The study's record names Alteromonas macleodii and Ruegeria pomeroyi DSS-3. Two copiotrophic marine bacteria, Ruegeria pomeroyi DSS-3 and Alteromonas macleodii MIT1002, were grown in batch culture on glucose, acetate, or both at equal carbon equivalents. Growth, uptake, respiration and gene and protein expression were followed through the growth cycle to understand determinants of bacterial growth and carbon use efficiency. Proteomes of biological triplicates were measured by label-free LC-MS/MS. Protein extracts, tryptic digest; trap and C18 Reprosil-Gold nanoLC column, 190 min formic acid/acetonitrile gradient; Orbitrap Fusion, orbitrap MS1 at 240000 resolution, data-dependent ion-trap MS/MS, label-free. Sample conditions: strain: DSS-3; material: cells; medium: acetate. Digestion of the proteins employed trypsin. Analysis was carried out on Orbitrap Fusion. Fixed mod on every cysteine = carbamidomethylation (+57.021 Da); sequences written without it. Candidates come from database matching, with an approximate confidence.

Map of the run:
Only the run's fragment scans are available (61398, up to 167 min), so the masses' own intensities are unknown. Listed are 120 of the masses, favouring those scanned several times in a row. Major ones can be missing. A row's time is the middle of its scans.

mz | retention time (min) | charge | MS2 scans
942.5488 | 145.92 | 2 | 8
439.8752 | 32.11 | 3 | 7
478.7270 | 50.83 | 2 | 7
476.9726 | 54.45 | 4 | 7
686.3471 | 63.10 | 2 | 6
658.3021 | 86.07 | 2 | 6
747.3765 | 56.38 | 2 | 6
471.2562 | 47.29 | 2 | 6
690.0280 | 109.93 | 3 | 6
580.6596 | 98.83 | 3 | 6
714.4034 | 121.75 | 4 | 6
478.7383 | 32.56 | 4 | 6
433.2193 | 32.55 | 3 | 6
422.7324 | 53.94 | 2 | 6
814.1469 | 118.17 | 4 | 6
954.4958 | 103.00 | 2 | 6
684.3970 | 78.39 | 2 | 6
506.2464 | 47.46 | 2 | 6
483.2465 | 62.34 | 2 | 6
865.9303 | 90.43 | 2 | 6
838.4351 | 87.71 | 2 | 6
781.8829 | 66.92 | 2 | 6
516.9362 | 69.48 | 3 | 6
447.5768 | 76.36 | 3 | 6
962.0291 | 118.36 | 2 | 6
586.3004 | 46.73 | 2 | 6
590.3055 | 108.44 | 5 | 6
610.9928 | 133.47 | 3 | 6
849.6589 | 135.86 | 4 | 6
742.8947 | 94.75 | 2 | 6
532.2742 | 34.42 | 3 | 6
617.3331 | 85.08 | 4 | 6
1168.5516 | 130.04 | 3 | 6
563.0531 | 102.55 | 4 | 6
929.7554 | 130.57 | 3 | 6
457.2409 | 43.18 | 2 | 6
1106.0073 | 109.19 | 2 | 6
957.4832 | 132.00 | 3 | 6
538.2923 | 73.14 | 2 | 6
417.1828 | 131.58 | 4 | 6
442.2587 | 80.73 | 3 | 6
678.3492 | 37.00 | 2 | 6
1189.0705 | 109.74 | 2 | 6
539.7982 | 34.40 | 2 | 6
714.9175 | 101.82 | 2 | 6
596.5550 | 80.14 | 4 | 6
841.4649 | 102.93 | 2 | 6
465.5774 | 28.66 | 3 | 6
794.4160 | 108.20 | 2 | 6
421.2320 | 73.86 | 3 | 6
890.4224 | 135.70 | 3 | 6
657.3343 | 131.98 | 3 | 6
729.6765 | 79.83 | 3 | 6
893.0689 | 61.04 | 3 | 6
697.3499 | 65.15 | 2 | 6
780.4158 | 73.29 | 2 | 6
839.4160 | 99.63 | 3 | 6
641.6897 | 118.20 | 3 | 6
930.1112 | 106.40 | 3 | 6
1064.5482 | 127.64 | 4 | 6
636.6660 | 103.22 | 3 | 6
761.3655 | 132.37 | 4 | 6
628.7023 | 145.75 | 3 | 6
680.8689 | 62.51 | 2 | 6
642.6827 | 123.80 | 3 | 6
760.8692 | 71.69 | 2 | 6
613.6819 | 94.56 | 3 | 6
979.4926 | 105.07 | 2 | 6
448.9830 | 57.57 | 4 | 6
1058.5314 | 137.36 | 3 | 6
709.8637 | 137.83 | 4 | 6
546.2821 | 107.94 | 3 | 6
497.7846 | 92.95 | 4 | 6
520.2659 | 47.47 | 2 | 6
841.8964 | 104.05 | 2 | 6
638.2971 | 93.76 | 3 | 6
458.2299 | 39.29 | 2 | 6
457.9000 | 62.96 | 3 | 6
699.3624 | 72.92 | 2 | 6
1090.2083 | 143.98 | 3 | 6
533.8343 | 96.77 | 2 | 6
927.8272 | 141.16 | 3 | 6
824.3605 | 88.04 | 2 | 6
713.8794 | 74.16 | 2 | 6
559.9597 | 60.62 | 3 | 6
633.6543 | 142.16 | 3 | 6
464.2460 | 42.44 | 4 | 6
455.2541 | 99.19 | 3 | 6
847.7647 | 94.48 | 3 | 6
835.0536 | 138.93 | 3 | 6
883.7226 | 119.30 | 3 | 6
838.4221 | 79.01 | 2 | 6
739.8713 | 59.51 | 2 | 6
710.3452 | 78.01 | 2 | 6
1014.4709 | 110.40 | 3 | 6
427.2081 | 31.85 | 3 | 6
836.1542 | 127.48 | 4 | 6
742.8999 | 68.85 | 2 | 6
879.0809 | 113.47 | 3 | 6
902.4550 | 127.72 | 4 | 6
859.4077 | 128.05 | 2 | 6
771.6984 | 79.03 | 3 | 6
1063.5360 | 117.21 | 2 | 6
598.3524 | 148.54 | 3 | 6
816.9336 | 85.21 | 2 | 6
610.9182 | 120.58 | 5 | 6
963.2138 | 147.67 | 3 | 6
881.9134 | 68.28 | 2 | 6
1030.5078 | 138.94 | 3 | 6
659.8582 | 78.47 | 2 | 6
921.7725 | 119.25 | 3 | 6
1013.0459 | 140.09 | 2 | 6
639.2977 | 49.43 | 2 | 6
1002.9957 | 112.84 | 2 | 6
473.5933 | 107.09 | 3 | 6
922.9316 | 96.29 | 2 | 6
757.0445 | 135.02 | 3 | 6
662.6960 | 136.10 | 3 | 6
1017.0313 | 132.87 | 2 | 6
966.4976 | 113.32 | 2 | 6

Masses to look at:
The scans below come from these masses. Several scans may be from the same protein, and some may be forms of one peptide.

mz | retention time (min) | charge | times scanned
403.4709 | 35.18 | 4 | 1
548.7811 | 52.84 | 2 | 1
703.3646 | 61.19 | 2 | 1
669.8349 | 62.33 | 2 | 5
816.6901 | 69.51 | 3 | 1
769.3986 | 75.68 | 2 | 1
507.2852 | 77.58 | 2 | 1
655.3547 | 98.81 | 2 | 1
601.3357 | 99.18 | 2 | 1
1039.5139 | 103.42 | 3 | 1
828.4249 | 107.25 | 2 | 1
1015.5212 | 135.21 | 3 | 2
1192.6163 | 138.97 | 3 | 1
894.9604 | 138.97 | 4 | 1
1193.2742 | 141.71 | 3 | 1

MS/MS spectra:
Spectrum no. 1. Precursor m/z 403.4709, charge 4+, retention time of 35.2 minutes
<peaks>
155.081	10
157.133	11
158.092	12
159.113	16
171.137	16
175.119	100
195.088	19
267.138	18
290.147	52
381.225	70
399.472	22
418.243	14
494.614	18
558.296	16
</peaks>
Annotation: {"158.092": "y(1)-NH3", "175.119": "y(1)", "267.138": "y(4)²⁺", "290.147": "y(2)", "381.225": "b(3)-H2O", "418.243": "y(3)", "494.614": "y(12)³⁺", "558.296": "y(9)²⁺"}
Peptide: ELRPVTRPEDKDR
Est. probability: 99%

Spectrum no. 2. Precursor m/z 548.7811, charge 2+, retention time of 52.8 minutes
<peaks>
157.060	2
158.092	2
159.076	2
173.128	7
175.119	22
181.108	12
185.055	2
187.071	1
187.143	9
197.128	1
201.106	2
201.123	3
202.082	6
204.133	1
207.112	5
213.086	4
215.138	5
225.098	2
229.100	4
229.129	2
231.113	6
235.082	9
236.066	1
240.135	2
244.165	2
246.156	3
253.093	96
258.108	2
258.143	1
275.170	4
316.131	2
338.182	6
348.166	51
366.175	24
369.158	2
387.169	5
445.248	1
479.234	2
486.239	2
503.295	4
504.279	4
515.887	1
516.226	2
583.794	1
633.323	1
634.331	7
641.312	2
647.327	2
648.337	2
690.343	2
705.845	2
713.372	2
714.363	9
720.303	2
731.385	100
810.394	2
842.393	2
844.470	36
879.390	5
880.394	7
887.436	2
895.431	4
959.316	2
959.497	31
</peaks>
Annotation: {"158.092": "y(1)-NH3", "159.076": "SA internal", "175.119": "y(1)", "201.106": "PM-CO internal", "225.098": "a(2)", "229.100": "PM internal", "229.129": "y(2)-NH3", "235.082": "b(2)-H2O", "240.135": "SAV-H2O internal", "246.156": "y(2)", "253.093": "b(2)", "258.143": "SAV internal", "316.131": "PMS internal", "338.182": "a(3)", "348.166": "b(3)-H2O", "366.175": "b(3)", "387.169": "PMSA internal", "486.239": "PMSAV internal", "503.295": "y(5)", "634.331": "y(6)", "713.372": "y(7)-H2O", "714.363": "y(7)-NH3", "731.385": "y(7)", "844.470": "y(8)", "959.497": "y(9)"}
Peptide: HDIPMSAVAR
Est. probability: 99%

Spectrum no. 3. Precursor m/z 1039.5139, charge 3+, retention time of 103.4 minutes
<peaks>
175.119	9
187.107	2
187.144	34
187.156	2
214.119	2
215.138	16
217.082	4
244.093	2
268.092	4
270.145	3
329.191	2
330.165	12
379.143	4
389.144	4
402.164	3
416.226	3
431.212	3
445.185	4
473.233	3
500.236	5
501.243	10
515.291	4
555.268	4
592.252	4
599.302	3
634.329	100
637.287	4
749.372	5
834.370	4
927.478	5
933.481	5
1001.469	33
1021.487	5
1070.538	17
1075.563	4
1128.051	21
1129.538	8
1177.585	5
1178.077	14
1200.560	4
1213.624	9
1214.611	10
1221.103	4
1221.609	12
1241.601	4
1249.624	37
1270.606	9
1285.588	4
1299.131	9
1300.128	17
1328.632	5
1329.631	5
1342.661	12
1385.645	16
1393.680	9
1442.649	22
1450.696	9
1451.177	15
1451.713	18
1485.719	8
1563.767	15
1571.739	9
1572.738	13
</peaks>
Annotation: {"175.119": "y(1)", "187.107": "SV internal", "187.144": "a(2)", "215.138": "b(2)", "217.082": "DT internal", "244.093": "GGE internal", "329.191": "y(3)", "330.165": "b(3)", "416.226": "y(4)", "431.212": "b(4)", "500.236": "b(5)-H2O", "501.243": "y(9)²⁺", "515.291": "y(5)", "599.302": "b(6)-H2O", "1001.469": "y(9)", "1128.051": "y(21)²⁺", "1177.585": "y(22)²⁺", "1178.077": "y(22)²⁺ isotope", "1213.624": "y(11)", "1221.103": "y(23)²⁺", "1221.609": "y(23)²⁺ isotope", "1249.624": "y(24)²⁺", "1299.131": "y(25)²⁺", "1328.632": "y(12)", "1329.631": "y(12) isotope", "1342.661": "y(26)²⁺", "1393.680": "b(27)²⁺", "1450.696": "y(28)²⁺", "1571.739": "y(15)", "1572.738": "y(15) isotope"}
Peptide: TLDTSVGSVTITRPDGGEDVLPMEEVSPGR with an M+2 precursor
Est. probability: 99%

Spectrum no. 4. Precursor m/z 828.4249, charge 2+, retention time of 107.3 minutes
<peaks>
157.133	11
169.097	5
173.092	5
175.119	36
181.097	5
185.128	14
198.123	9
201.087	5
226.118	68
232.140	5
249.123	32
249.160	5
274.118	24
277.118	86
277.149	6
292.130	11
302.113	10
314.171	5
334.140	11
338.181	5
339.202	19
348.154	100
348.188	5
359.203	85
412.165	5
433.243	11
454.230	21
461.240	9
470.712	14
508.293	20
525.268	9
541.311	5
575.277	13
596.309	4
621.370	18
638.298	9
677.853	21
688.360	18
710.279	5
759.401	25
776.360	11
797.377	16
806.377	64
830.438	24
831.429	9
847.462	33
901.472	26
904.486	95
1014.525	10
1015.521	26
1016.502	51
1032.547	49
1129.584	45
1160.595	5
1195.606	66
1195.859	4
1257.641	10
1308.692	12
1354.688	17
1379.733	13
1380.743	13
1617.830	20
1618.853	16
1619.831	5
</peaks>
Annotation: {"157.133": "AL-CO internal", "173.092": "EA-CO internal", "175.119": "y(1)", "185.128": "AL internal", "201.087": "EA internal", "249.123": "a(2)", "277.118": "b(2)", "292.130": "YQ internal", "314.171": "EAL internal", "338.181": "y(2)", "348.154": "b(3)", "433.243": "a(4)", "461.240": "b(4)", "621.370": "y(5)", "830.438": "y(7)-NH3", "847.462": "y(7)", "904.486": "y(8)", "1014.525": "y(9)-H2O", "1015.521": "y(9)-NH3", "1032.547": "y(9)", "1195.606": "y(10)", "1308.692": "y(11)", "1379.733": "y(12)", "1380.743": "y(12) isotope"}
Peptide: FEALYQGPEIGLYR
Est. probability: 99%
Another precursor seems to contribute: DWPQLDAAALTDPSR [z=2] - b(2) 302.113, y(3) 359.203, y(5) 575.277, y(6) 688.360, y(7) 759.401, y(9) 901.472, y(10) 1016.502, y(11) 1129.584, y(12) 1257.641, y(13) 1354.688

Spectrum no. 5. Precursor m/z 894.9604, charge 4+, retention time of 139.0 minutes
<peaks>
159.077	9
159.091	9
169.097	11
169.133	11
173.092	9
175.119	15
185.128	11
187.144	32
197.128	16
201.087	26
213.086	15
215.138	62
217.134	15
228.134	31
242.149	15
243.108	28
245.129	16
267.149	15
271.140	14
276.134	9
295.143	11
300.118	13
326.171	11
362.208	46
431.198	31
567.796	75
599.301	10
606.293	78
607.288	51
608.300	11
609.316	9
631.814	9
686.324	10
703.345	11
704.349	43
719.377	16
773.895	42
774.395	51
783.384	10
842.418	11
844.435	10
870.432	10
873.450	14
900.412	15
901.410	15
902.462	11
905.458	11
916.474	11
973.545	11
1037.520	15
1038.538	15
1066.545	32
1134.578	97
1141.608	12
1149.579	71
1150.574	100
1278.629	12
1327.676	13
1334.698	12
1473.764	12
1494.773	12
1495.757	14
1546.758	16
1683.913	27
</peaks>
Annotation: {"175.119": "y(1)", "228.134": "GLG internal", "242.149": "VAA internal", "243.108": "b(3)", "276.134": "GAF internal", "300.118": "PDS internal", "326.171": "LPD internal", "567.796": "y(11)²⁺", "686.324": "b(7)-NH3", "703.345": "b(7)", "704.349": "y(7)", "773.895": "y(15)²⁺", "774.395": "y(15)²⁺ isotope", "870.432": "b(9)-NH3", "916.474": "y(18)²⁺", "1037.520": "y(10)", "1066.545": "b(11)-NH3", "1134.578": "y(11)", "1334.698": "y(13)", "1546.758": "y(15)"}
Peptide: NGAFAELIAVPFADTNLTALPDSLPPHVAAGLGCR with an M+1 precursor
Est. probability: 55%
Competing matches: NGAFAELIAVPFADTN[Deamidated]LTALPDSLPPHVAAGLGCR (prob. 35%)
Deamidation and a 13C precursor both add about 1 Da.

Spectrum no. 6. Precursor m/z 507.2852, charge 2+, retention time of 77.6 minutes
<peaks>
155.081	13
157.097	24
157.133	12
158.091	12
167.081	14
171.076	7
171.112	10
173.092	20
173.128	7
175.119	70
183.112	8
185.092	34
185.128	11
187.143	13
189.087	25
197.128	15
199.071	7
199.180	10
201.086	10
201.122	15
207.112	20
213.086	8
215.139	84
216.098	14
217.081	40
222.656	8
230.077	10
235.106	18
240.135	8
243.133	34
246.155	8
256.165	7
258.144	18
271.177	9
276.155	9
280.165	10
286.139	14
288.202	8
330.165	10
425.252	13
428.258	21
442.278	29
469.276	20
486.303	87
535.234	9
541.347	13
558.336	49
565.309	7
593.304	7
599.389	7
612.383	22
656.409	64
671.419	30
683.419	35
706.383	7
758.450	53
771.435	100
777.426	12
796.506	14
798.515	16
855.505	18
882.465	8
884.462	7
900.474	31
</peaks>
Annotation: {"158.091": "y(1)-NH3", "171.112": "GL internal", "175.119": "y(1)", "215.139": "a(2)", "243.133": "b(2)", "271.177": "y(2)-NH3", "286.139": "DGL internal", "288.202": "y(2)", "330.165": "a(3)", "469.276": "y(4)-NH3", "486.303": "y(4)", "599.389": "y(5)", "656.409": "y(6)", "771.435": "y(7)", "882.465": "y(8)-H2O", "900.474": "y(8)"}
Peptide: LEDGLPTIR
Est. probability: 99%
Another precursor seems to contribute: GVPSIAAQLR [z=2] - b(2) 157.097, y(5) 558.336, y(6) 671.419, y(7) 758.450, y(8) 855.505

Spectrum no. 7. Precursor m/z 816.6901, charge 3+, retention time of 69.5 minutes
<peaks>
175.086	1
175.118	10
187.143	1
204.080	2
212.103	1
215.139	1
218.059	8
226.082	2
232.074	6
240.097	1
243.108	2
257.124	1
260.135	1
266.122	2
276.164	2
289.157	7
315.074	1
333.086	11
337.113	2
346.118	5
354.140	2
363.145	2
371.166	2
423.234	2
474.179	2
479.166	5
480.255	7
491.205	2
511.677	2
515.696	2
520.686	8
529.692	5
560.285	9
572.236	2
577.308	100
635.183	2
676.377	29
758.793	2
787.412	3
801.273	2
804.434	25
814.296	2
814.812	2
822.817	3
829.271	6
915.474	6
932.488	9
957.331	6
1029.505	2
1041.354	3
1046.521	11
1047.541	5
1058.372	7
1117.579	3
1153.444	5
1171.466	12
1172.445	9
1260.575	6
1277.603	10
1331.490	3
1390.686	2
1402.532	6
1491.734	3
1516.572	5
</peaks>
Annotation: {"175.118": "y(1)", "187.143": "TI-CO internal", "204.080": "CA-CO internal", "215.139": "TI internal", "218.059": "b(2)", "232.074": "CA internal", "243.108": "NQ internal", "257.124": "QQ internal", "266.122": "HQ internal", "276.164": "y(2)", "289.157": "y(5)²⁺", "315.074": "b(3)-H2O", "333.086": "b(3)", "346.118": "CAN internal", "371.166": "NQQ internal", "423.234": "y(3)", "474.179": "CANQ internal", "479.166": "b(9)²⁺", "480.255": "y(4)", "520.686": "b(10)-H2O²⁺", "529.692": "b(10)²⁺", "560.285": "y(5)-NH3", "577.308": "y(5)", "635.183": "b(6)", "676.377": "y(6)", "758.793": "b(14)²⁺", "787.412": "y(7)-NH3", "801.273": "a(8)", "804.434": "y(7)", "814.296": "b(15)-NH3²⁺", "822.817": "b(15)²⁺", "829.271": "b(8)", "915.474": "y(8)-NH3", "932.488": "y(8)", "957.331": "b(9)", "1029.505": "y(9)-NH3", "1041.354": "b(10)-NH3", "1058.372": "b(10)", "1117.579": "y(10)", "1153.444": "b(11)-H2O", "1171.466": "b(11)", "1260.575": "y(11)-NH3", "1277.603": "y(11)", "1331.490": "b(12)", "1390.686": "y(12)", "1402.532": "b(13)", "1491.734": "y(13)", "1516.572": "b(14)"}
Peptide: CGDCAAGHQTICANQQVPGFTR
Est. probability: 99%

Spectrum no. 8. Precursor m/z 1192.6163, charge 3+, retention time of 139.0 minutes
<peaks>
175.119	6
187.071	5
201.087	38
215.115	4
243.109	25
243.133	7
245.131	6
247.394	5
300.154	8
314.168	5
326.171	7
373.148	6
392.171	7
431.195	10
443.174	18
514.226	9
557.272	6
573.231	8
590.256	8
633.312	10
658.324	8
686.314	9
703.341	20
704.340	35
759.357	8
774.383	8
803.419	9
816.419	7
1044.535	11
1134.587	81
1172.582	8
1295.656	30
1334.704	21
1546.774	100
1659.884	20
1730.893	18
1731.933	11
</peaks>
Annotation: {"175.119": "y(1)", "187.071": "AD internal", "201.087": "AE internal", "215.115": "a(3)", "243.109": "b(3)", "243.133": "EL internal", "314.168": "AEL internal", "326.171": "LPD internal", "373.148": "b(4)-NH3", "392.171": "y(3)", "431.195": "PFAD internal", "573.231": "b(6)-NH3", "590.256": "b(6)", "633.312": "y(6)", "686.314": "b(7)-NH3", "703.341": "b(7)", "704.340": "y(7)", "803.419": "y(8)", "816.419": "b(8)", "1134.587": "y(11)", "1295.656": "y(25)²⁺", "1334.704": "y(13)", "1546.774": "y(15)", "1730.893": "y(17)"}
Peptide: NGAFAELIAVPFADTNLTALPDSLPPHVAAGLGCR
Est. probability: 90%

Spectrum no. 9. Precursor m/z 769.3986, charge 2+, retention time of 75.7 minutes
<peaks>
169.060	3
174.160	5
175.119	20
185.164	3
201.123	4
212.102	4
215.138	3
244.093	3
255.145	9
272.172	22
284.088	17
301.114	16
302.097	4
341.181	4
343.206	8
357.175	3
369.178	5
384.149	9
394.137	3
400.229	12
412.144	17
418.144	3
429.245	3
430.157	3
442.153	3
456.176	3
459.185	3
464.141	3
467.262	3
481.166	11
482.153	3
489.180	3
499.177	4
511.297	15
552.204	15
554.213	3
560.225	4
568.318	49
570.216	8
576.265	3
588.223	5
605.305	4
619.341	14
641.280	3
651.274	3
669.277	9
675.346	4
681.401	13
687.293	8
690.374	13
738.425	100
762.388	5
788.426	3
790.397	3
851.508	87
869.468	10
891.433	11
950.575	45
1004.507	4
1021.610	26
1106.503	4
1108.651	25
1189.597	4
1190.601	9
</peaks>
Annotation: {"169.060": "b(2)-H2O", "175.119": "y(1)", "244.093": "DQ internal", "255.145": "y(2)-NH3", "272.172": "y(2)", "284.088": "b(3)-H2O", "301.114": "GDQ internal", "302.097": "b(3)", "343.206": "y(3)", "412.144": "b(4)-H2O", "430.157": "b(4)", "499.177": "b(5)-H2O", "511.297": "y(5)", "560.225": "a(6)", "568.318": "y(6)", "570.216": "b(6)-H2O", "588.223": "b(6)", "669.277": "b(7)-H2O", "681.401": "y(7)", "687.293": "b(7)", "738.425": "y(8)", "851.508": "y(9)", "950.575": "y(10)", "1021.610": "y(11)", "1108.651": "y(12)"}
Peptide: EGDQSAVIGLGPAAPR
Est. probability: 99%

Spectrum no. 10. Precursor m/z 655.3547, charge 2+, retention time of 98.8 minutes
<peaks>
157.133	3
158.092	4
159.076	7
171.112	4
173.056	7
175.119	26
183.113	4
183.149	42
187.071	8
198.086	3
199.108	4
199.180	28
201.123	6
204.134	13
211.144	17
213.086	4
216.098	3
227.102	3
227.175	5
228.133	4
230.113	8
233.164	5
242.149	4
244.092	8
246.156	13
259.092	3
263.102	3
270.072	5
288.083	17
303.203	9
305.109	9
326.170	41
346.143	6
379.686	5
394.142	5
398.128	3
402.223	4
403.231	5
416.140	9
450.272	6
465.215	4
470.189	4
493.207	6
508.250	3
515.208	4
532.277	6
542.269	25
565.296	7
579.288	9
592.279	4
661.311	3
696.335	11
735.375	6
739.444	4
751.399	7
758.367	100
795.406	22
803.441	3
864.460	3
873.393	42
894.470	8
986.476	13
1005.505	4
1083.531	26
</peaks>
Annotation: {"158.092": "y(1)-NH3", "175.119": "y(1)", "183.149": "IP-CO internal", "199.108": "PE-CO internal", "199.180": "a(2)", "211.144": "IP internal", "213.086": "DP internal", "227.102": "PE internal", "227.175": "b(2)", "259.092": "EE internal", "326.170": "PLD internal", "379.686": "y(6)²⁺", "403.231": "y(3)", "532.277": "y(4)", "542.269": "y(9)²⁺", "661.311": "y(5)", "758.367": "y(6)", "873.393": "y(7)", "986.476": "y(8)", "1083.531": "y(9)"}
Peptide: LIPLDPEELDR
Est. probability: 99%
Another precursor seems to contribute: DGDQVVMDFVGK [z=2] - b(2) 173.056, y(2) 204.134, b(3) 288.083, y(3) 303.203, b(4) 416.140, y(4) 450.272, b(5) 515.208, y(5) 565.296, y(6) 696.335, y(7) 795.406, y(8) 894.470

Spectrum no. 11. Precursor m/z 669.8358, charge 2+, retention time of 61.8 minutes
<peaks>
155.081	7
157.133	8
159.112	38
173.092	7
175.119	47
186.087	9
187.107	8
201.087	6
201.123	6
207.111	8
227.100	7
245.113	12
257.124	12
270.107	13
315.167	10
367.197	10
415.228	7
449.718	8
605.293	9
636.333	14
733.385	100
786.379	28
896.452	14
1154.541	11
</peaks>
Annotation: {"155.081": "PG internal", "159.112": "a(2)", "186.087": "QG internal", "187.107": "b(2)", "257.124": "QGA internal", "315.167": "b(3)", "367.197": "y(7)²⁺", "636.333": "y(6)", "733.385": "y(7)", "896.452": "y(8)"}
Peptide: SVQGAYPPGSTFK
Est. probability: 90%

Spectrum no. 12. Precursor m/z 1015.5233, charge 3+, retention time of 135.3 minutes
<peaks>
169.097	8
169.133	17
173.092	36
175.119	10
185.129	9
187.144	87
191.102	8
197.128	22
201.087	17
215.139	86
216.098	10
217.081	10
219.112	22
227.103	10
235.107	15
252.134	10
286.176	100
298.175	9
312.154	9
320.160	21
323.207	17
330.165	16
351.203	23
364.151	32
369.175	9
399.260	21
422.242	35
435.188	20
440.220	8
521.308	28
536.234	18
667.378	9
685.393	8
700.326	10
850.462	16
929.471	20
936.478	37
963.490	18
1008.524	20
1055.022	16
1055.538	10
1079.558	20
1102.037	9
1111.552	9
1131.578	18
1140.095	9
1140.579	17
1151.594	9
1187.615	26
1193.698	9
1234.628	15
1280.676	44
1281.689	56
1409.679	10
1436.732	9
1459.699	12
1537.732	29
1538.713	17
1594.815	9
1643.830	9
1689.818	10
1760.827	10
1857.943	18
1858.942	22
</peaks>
Annotation: {"169.097": "PA internal", "173.092": "y(2)-H2O", "185.129": "IA internal", "187.144": "a(2)", "191.102": "y(2)", "197.128": "b(2)-H2O", "215.139": "b(2)", "216.098": "SQ internal", "217.081": "TD internal", "219.112": "AF internal", "252.134": "PPG internal", "286.176": "b(3)", "312.154": "ITD-H2O internal", "320.160": "y(3)-H2O", "330.165": "ITD internal", "351.203": "PPGV internal", "364.151": "TDF internal", "399.260": "b(4)", "422.242": "PPGVA internal", "435.188": "y(4)-H2O", "521.308": "PPGVAV internal", "536.234": "y(5)-H2O", "667.378": "b(7)-H2O", "685.393": "b(7)", "929.471": "b(18)²⁺", "1055.022": "b(21)²⁺", "1079.558": "y(21)²⁺", "1111.552": "b(11)-H2O", "1131.578": "b(23)-NH3²⁺", "1140.095": "b(23)²⁺", "1187.615": "y(12)", "1689.818": "b(16)", "1857.943": "b(18)", "1858.942": "b(18) isotope"}
Peptide: TIALSQASDELAAFDRPAPPGVAVITDFAT
Est. probability: 90%

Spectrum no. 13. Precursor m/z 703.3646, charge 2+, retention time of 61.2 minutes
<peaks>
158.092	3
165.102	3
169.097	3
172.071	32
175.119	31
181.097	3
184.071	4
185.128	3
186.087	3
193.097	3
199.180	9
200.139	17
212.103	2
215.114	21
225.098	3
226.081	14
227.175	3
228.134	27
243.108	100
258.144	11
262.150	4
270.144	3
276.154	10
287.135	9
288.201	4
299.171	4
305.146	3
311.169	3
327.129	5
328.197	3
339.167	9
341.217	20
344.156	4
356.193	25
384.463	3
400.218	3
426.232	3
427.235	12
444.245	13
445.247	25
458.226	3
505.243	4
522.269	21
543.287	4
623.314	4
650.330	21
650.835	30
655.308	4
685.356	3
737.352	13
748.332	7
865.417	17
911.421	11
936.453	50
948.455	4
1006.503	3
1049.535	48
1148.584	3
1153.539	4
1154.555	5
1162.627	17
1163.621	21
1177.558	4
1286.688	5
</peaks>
Annotation: {"158.092": "y(1)-NH3", "172.071": "b(2)", "175.119": "y(1)", "185.128": "AI internal", "199.180": "II-CO internal", "215.114": "a(3)", "225.098": "b(3)-H2O", "226.081": "b(3)-NH3", "227.175": "II internal", "243.108": "b(3)", "328.197": "a(4)", "339.167": "b(4)-NH3", "344.156": "QNT internal", "356.193": "b(4)", "505.243": "y(4)-NH3", "522.269": "y(4)", "623.314": "y(5)", "737.352": "y(6)", "865.417": "y(7)", "936.453": "y(8)", "1049.535": "y(9)", "1162.627": "y(10)", "1163.621": "y(10) isotope"}
Peptide: NGAIIAQNTPSYR with an M+1 precursor
Est. probability: 99%

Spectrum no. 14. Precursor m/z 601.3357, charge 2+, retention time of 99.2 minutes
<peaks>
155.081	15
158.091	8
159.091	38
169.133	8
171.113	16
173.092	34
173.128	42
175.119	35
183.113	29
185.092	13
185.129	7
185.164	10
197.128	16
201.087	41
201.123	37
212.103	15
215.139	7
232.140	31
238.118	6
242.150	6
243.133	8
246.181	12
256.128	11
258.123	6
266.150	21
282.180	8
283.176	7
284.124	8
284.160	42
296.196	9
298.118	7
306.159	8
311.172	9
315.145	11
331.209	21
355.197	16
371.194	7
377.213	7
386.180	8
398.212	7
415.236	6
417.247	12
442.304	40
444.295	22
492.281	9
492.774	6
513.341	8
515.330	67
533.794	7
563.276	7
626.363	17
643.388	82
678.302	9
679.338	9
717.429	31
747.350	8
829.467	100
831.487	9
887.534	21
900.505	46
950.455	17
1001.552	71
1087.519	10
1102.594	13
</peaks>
Annotation: {"155.081": "TA-H2O internal", "158.091": "y(1)-NH3", "159.091": "Imm-W", "173.092": "TA internal", "173.128": "a(2)", "175.119": "y(1)", "183.113": "b(2)-H2O", "185.129": "AL internal", "201.123": "b(2)", "232.140": "y(2)", "258.123": "AW internal", "284.160": "b(3)-H2O", "315.145": "WQ internal", "331.209": "y(3)", "355.197": "b(4)-H2O", "386.180": "AWQ internal", "415.236": "y(7)²⁺", "444.295": "y(4)", "515.330": "y(5)", "626.363": "y(6)-NH3", "643.388": "y(6)", "829.467": "y(7)", "900.505": "y(8)", "1001.552": "y(9)", "1102.594": "y(10)"}
Peptide: VTTAWQALVGR
Est. probability: 99%
Another precursor seems to contribute: AEIGLGFAPVVK [z=2] - b(2) 201.087, y(2) 246.181, b(4) 371.194, y(4) 442.304, y(5) 513.341, y(7) 717.429, y(9) 887.534

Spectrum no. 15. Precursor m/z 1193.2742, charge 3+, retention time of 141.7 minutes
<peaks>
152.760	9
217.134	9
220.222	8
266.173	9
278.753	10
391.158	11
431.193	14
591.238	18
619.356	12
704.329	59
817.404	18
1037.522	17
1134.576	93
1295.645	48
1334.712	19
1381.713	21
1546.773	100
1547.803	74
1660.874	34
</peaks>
Annotation: {"391.158": "b(4)", "431.193": "PFAD internal", "591.238": "b(6)", "704.329": "b(7)", "817.404": "b(8)", "1037.522": "y(10)", "1134.576": "y(11)", "1295.645": "y(25)²⁺", "1334.712": "y(13)", "1546.773": "y(15)"}
Peptide: N[Deamidated]GAFAELIAVPFADTNLTALPDSLPPHVAAGLGCR with an M+1 precursor
Est. probability: 90%

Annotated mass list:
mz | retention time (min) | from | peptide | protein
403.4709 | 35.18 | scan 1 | ELRPVTRPEDKDR | pbpA
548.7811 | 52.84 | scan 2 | HDIPMSAVAR | pbpA
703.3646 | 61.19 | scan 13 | NGAIIAQNTPSYR with an M+1 precursor | pbpA
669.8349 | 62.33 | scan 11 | SVQGAYPPGSTFK | pbpA
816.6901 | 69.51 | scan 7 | CGDCAAGHQTICANQQVPGFTR | Alcohol dehydrogenase, zinc-containing (Q5LS79)
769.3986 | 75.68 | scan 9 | EGDQSAVIGLGPAAPR | Glutamine amidotransferase domain-containing protein (Q5LWT1)
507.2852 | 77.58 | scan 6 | LEDGLPTIR | Glutamine amidotransferase domain-containing protein (Q5LWT1)
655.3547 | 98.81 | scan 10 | LIPLDPEELDR | pbpA
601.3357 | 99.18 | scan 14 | VTTAWQALVGR | Alcohol dehydrogenase, zinc-containing (Q5LS79)
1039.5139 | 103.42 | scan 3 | TLDTSVGSVTITRPDGGEDVLPMEEVSPGR with an M+2 precursor | Glutamine amidotransferase domain-containing protein (Q5LWT1)
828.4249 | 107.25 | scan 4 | FEALYQGPEIGLYR | Glutamine amidotransferase domain-containing protein (Q5LWT1)
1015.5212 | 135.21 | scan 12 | TIALSQASDELAAFDRPAPPGVAVITDFAT | Alcohol dehydrogenase, zinc-containing (Q5LS79)
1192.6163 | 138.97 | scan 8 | NGAFAELIAVPFADTNLTALPDSLPPHVAAGLGCR | Alcohol dehydrogenase, zinc-containing (Q5LS79)
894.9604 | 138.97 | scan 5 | NGAFAELIAVPFADTNLTALPDSLPPHVAAGLGCR with an M+1 precursor (uncertain) | Alcohol dehydrogenase, zinc-containing (Q5LS79)
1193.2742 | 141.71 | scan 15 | N[Deamidated]GAFAELIAVPFADTNLTALPDSLPPHVAAGLGCR with an M+1 precursor | Alcohol dehydrogenase, zinc-containing (Q5LS79)

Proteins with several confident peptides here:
- Scans 1, 2, 10, 11 and 13: 5 peptides of Penicillin-binding protein 2 (pbpA, Q5LWC5). These scans cover residues 73-85, 106-116, 318-330, 412-421 and 635-647 of its 648 residues.
- Scans 3, 4, 6 and 9: 4 peptides of Glutamine amidotransferase domain-containing protein (SPO0136, Q5LWT1). These scans cover residues 530-573, 576-591 and 617-625 of its 681 residues.
- Scans 5, 7, 8, 12, 14 and 15: 4 peptides of Alcohol dehydrogenase, zinc-containing (SPO1889, Q5LS79). These scans cover residues 93-160 and 318-347 of its 347 residues.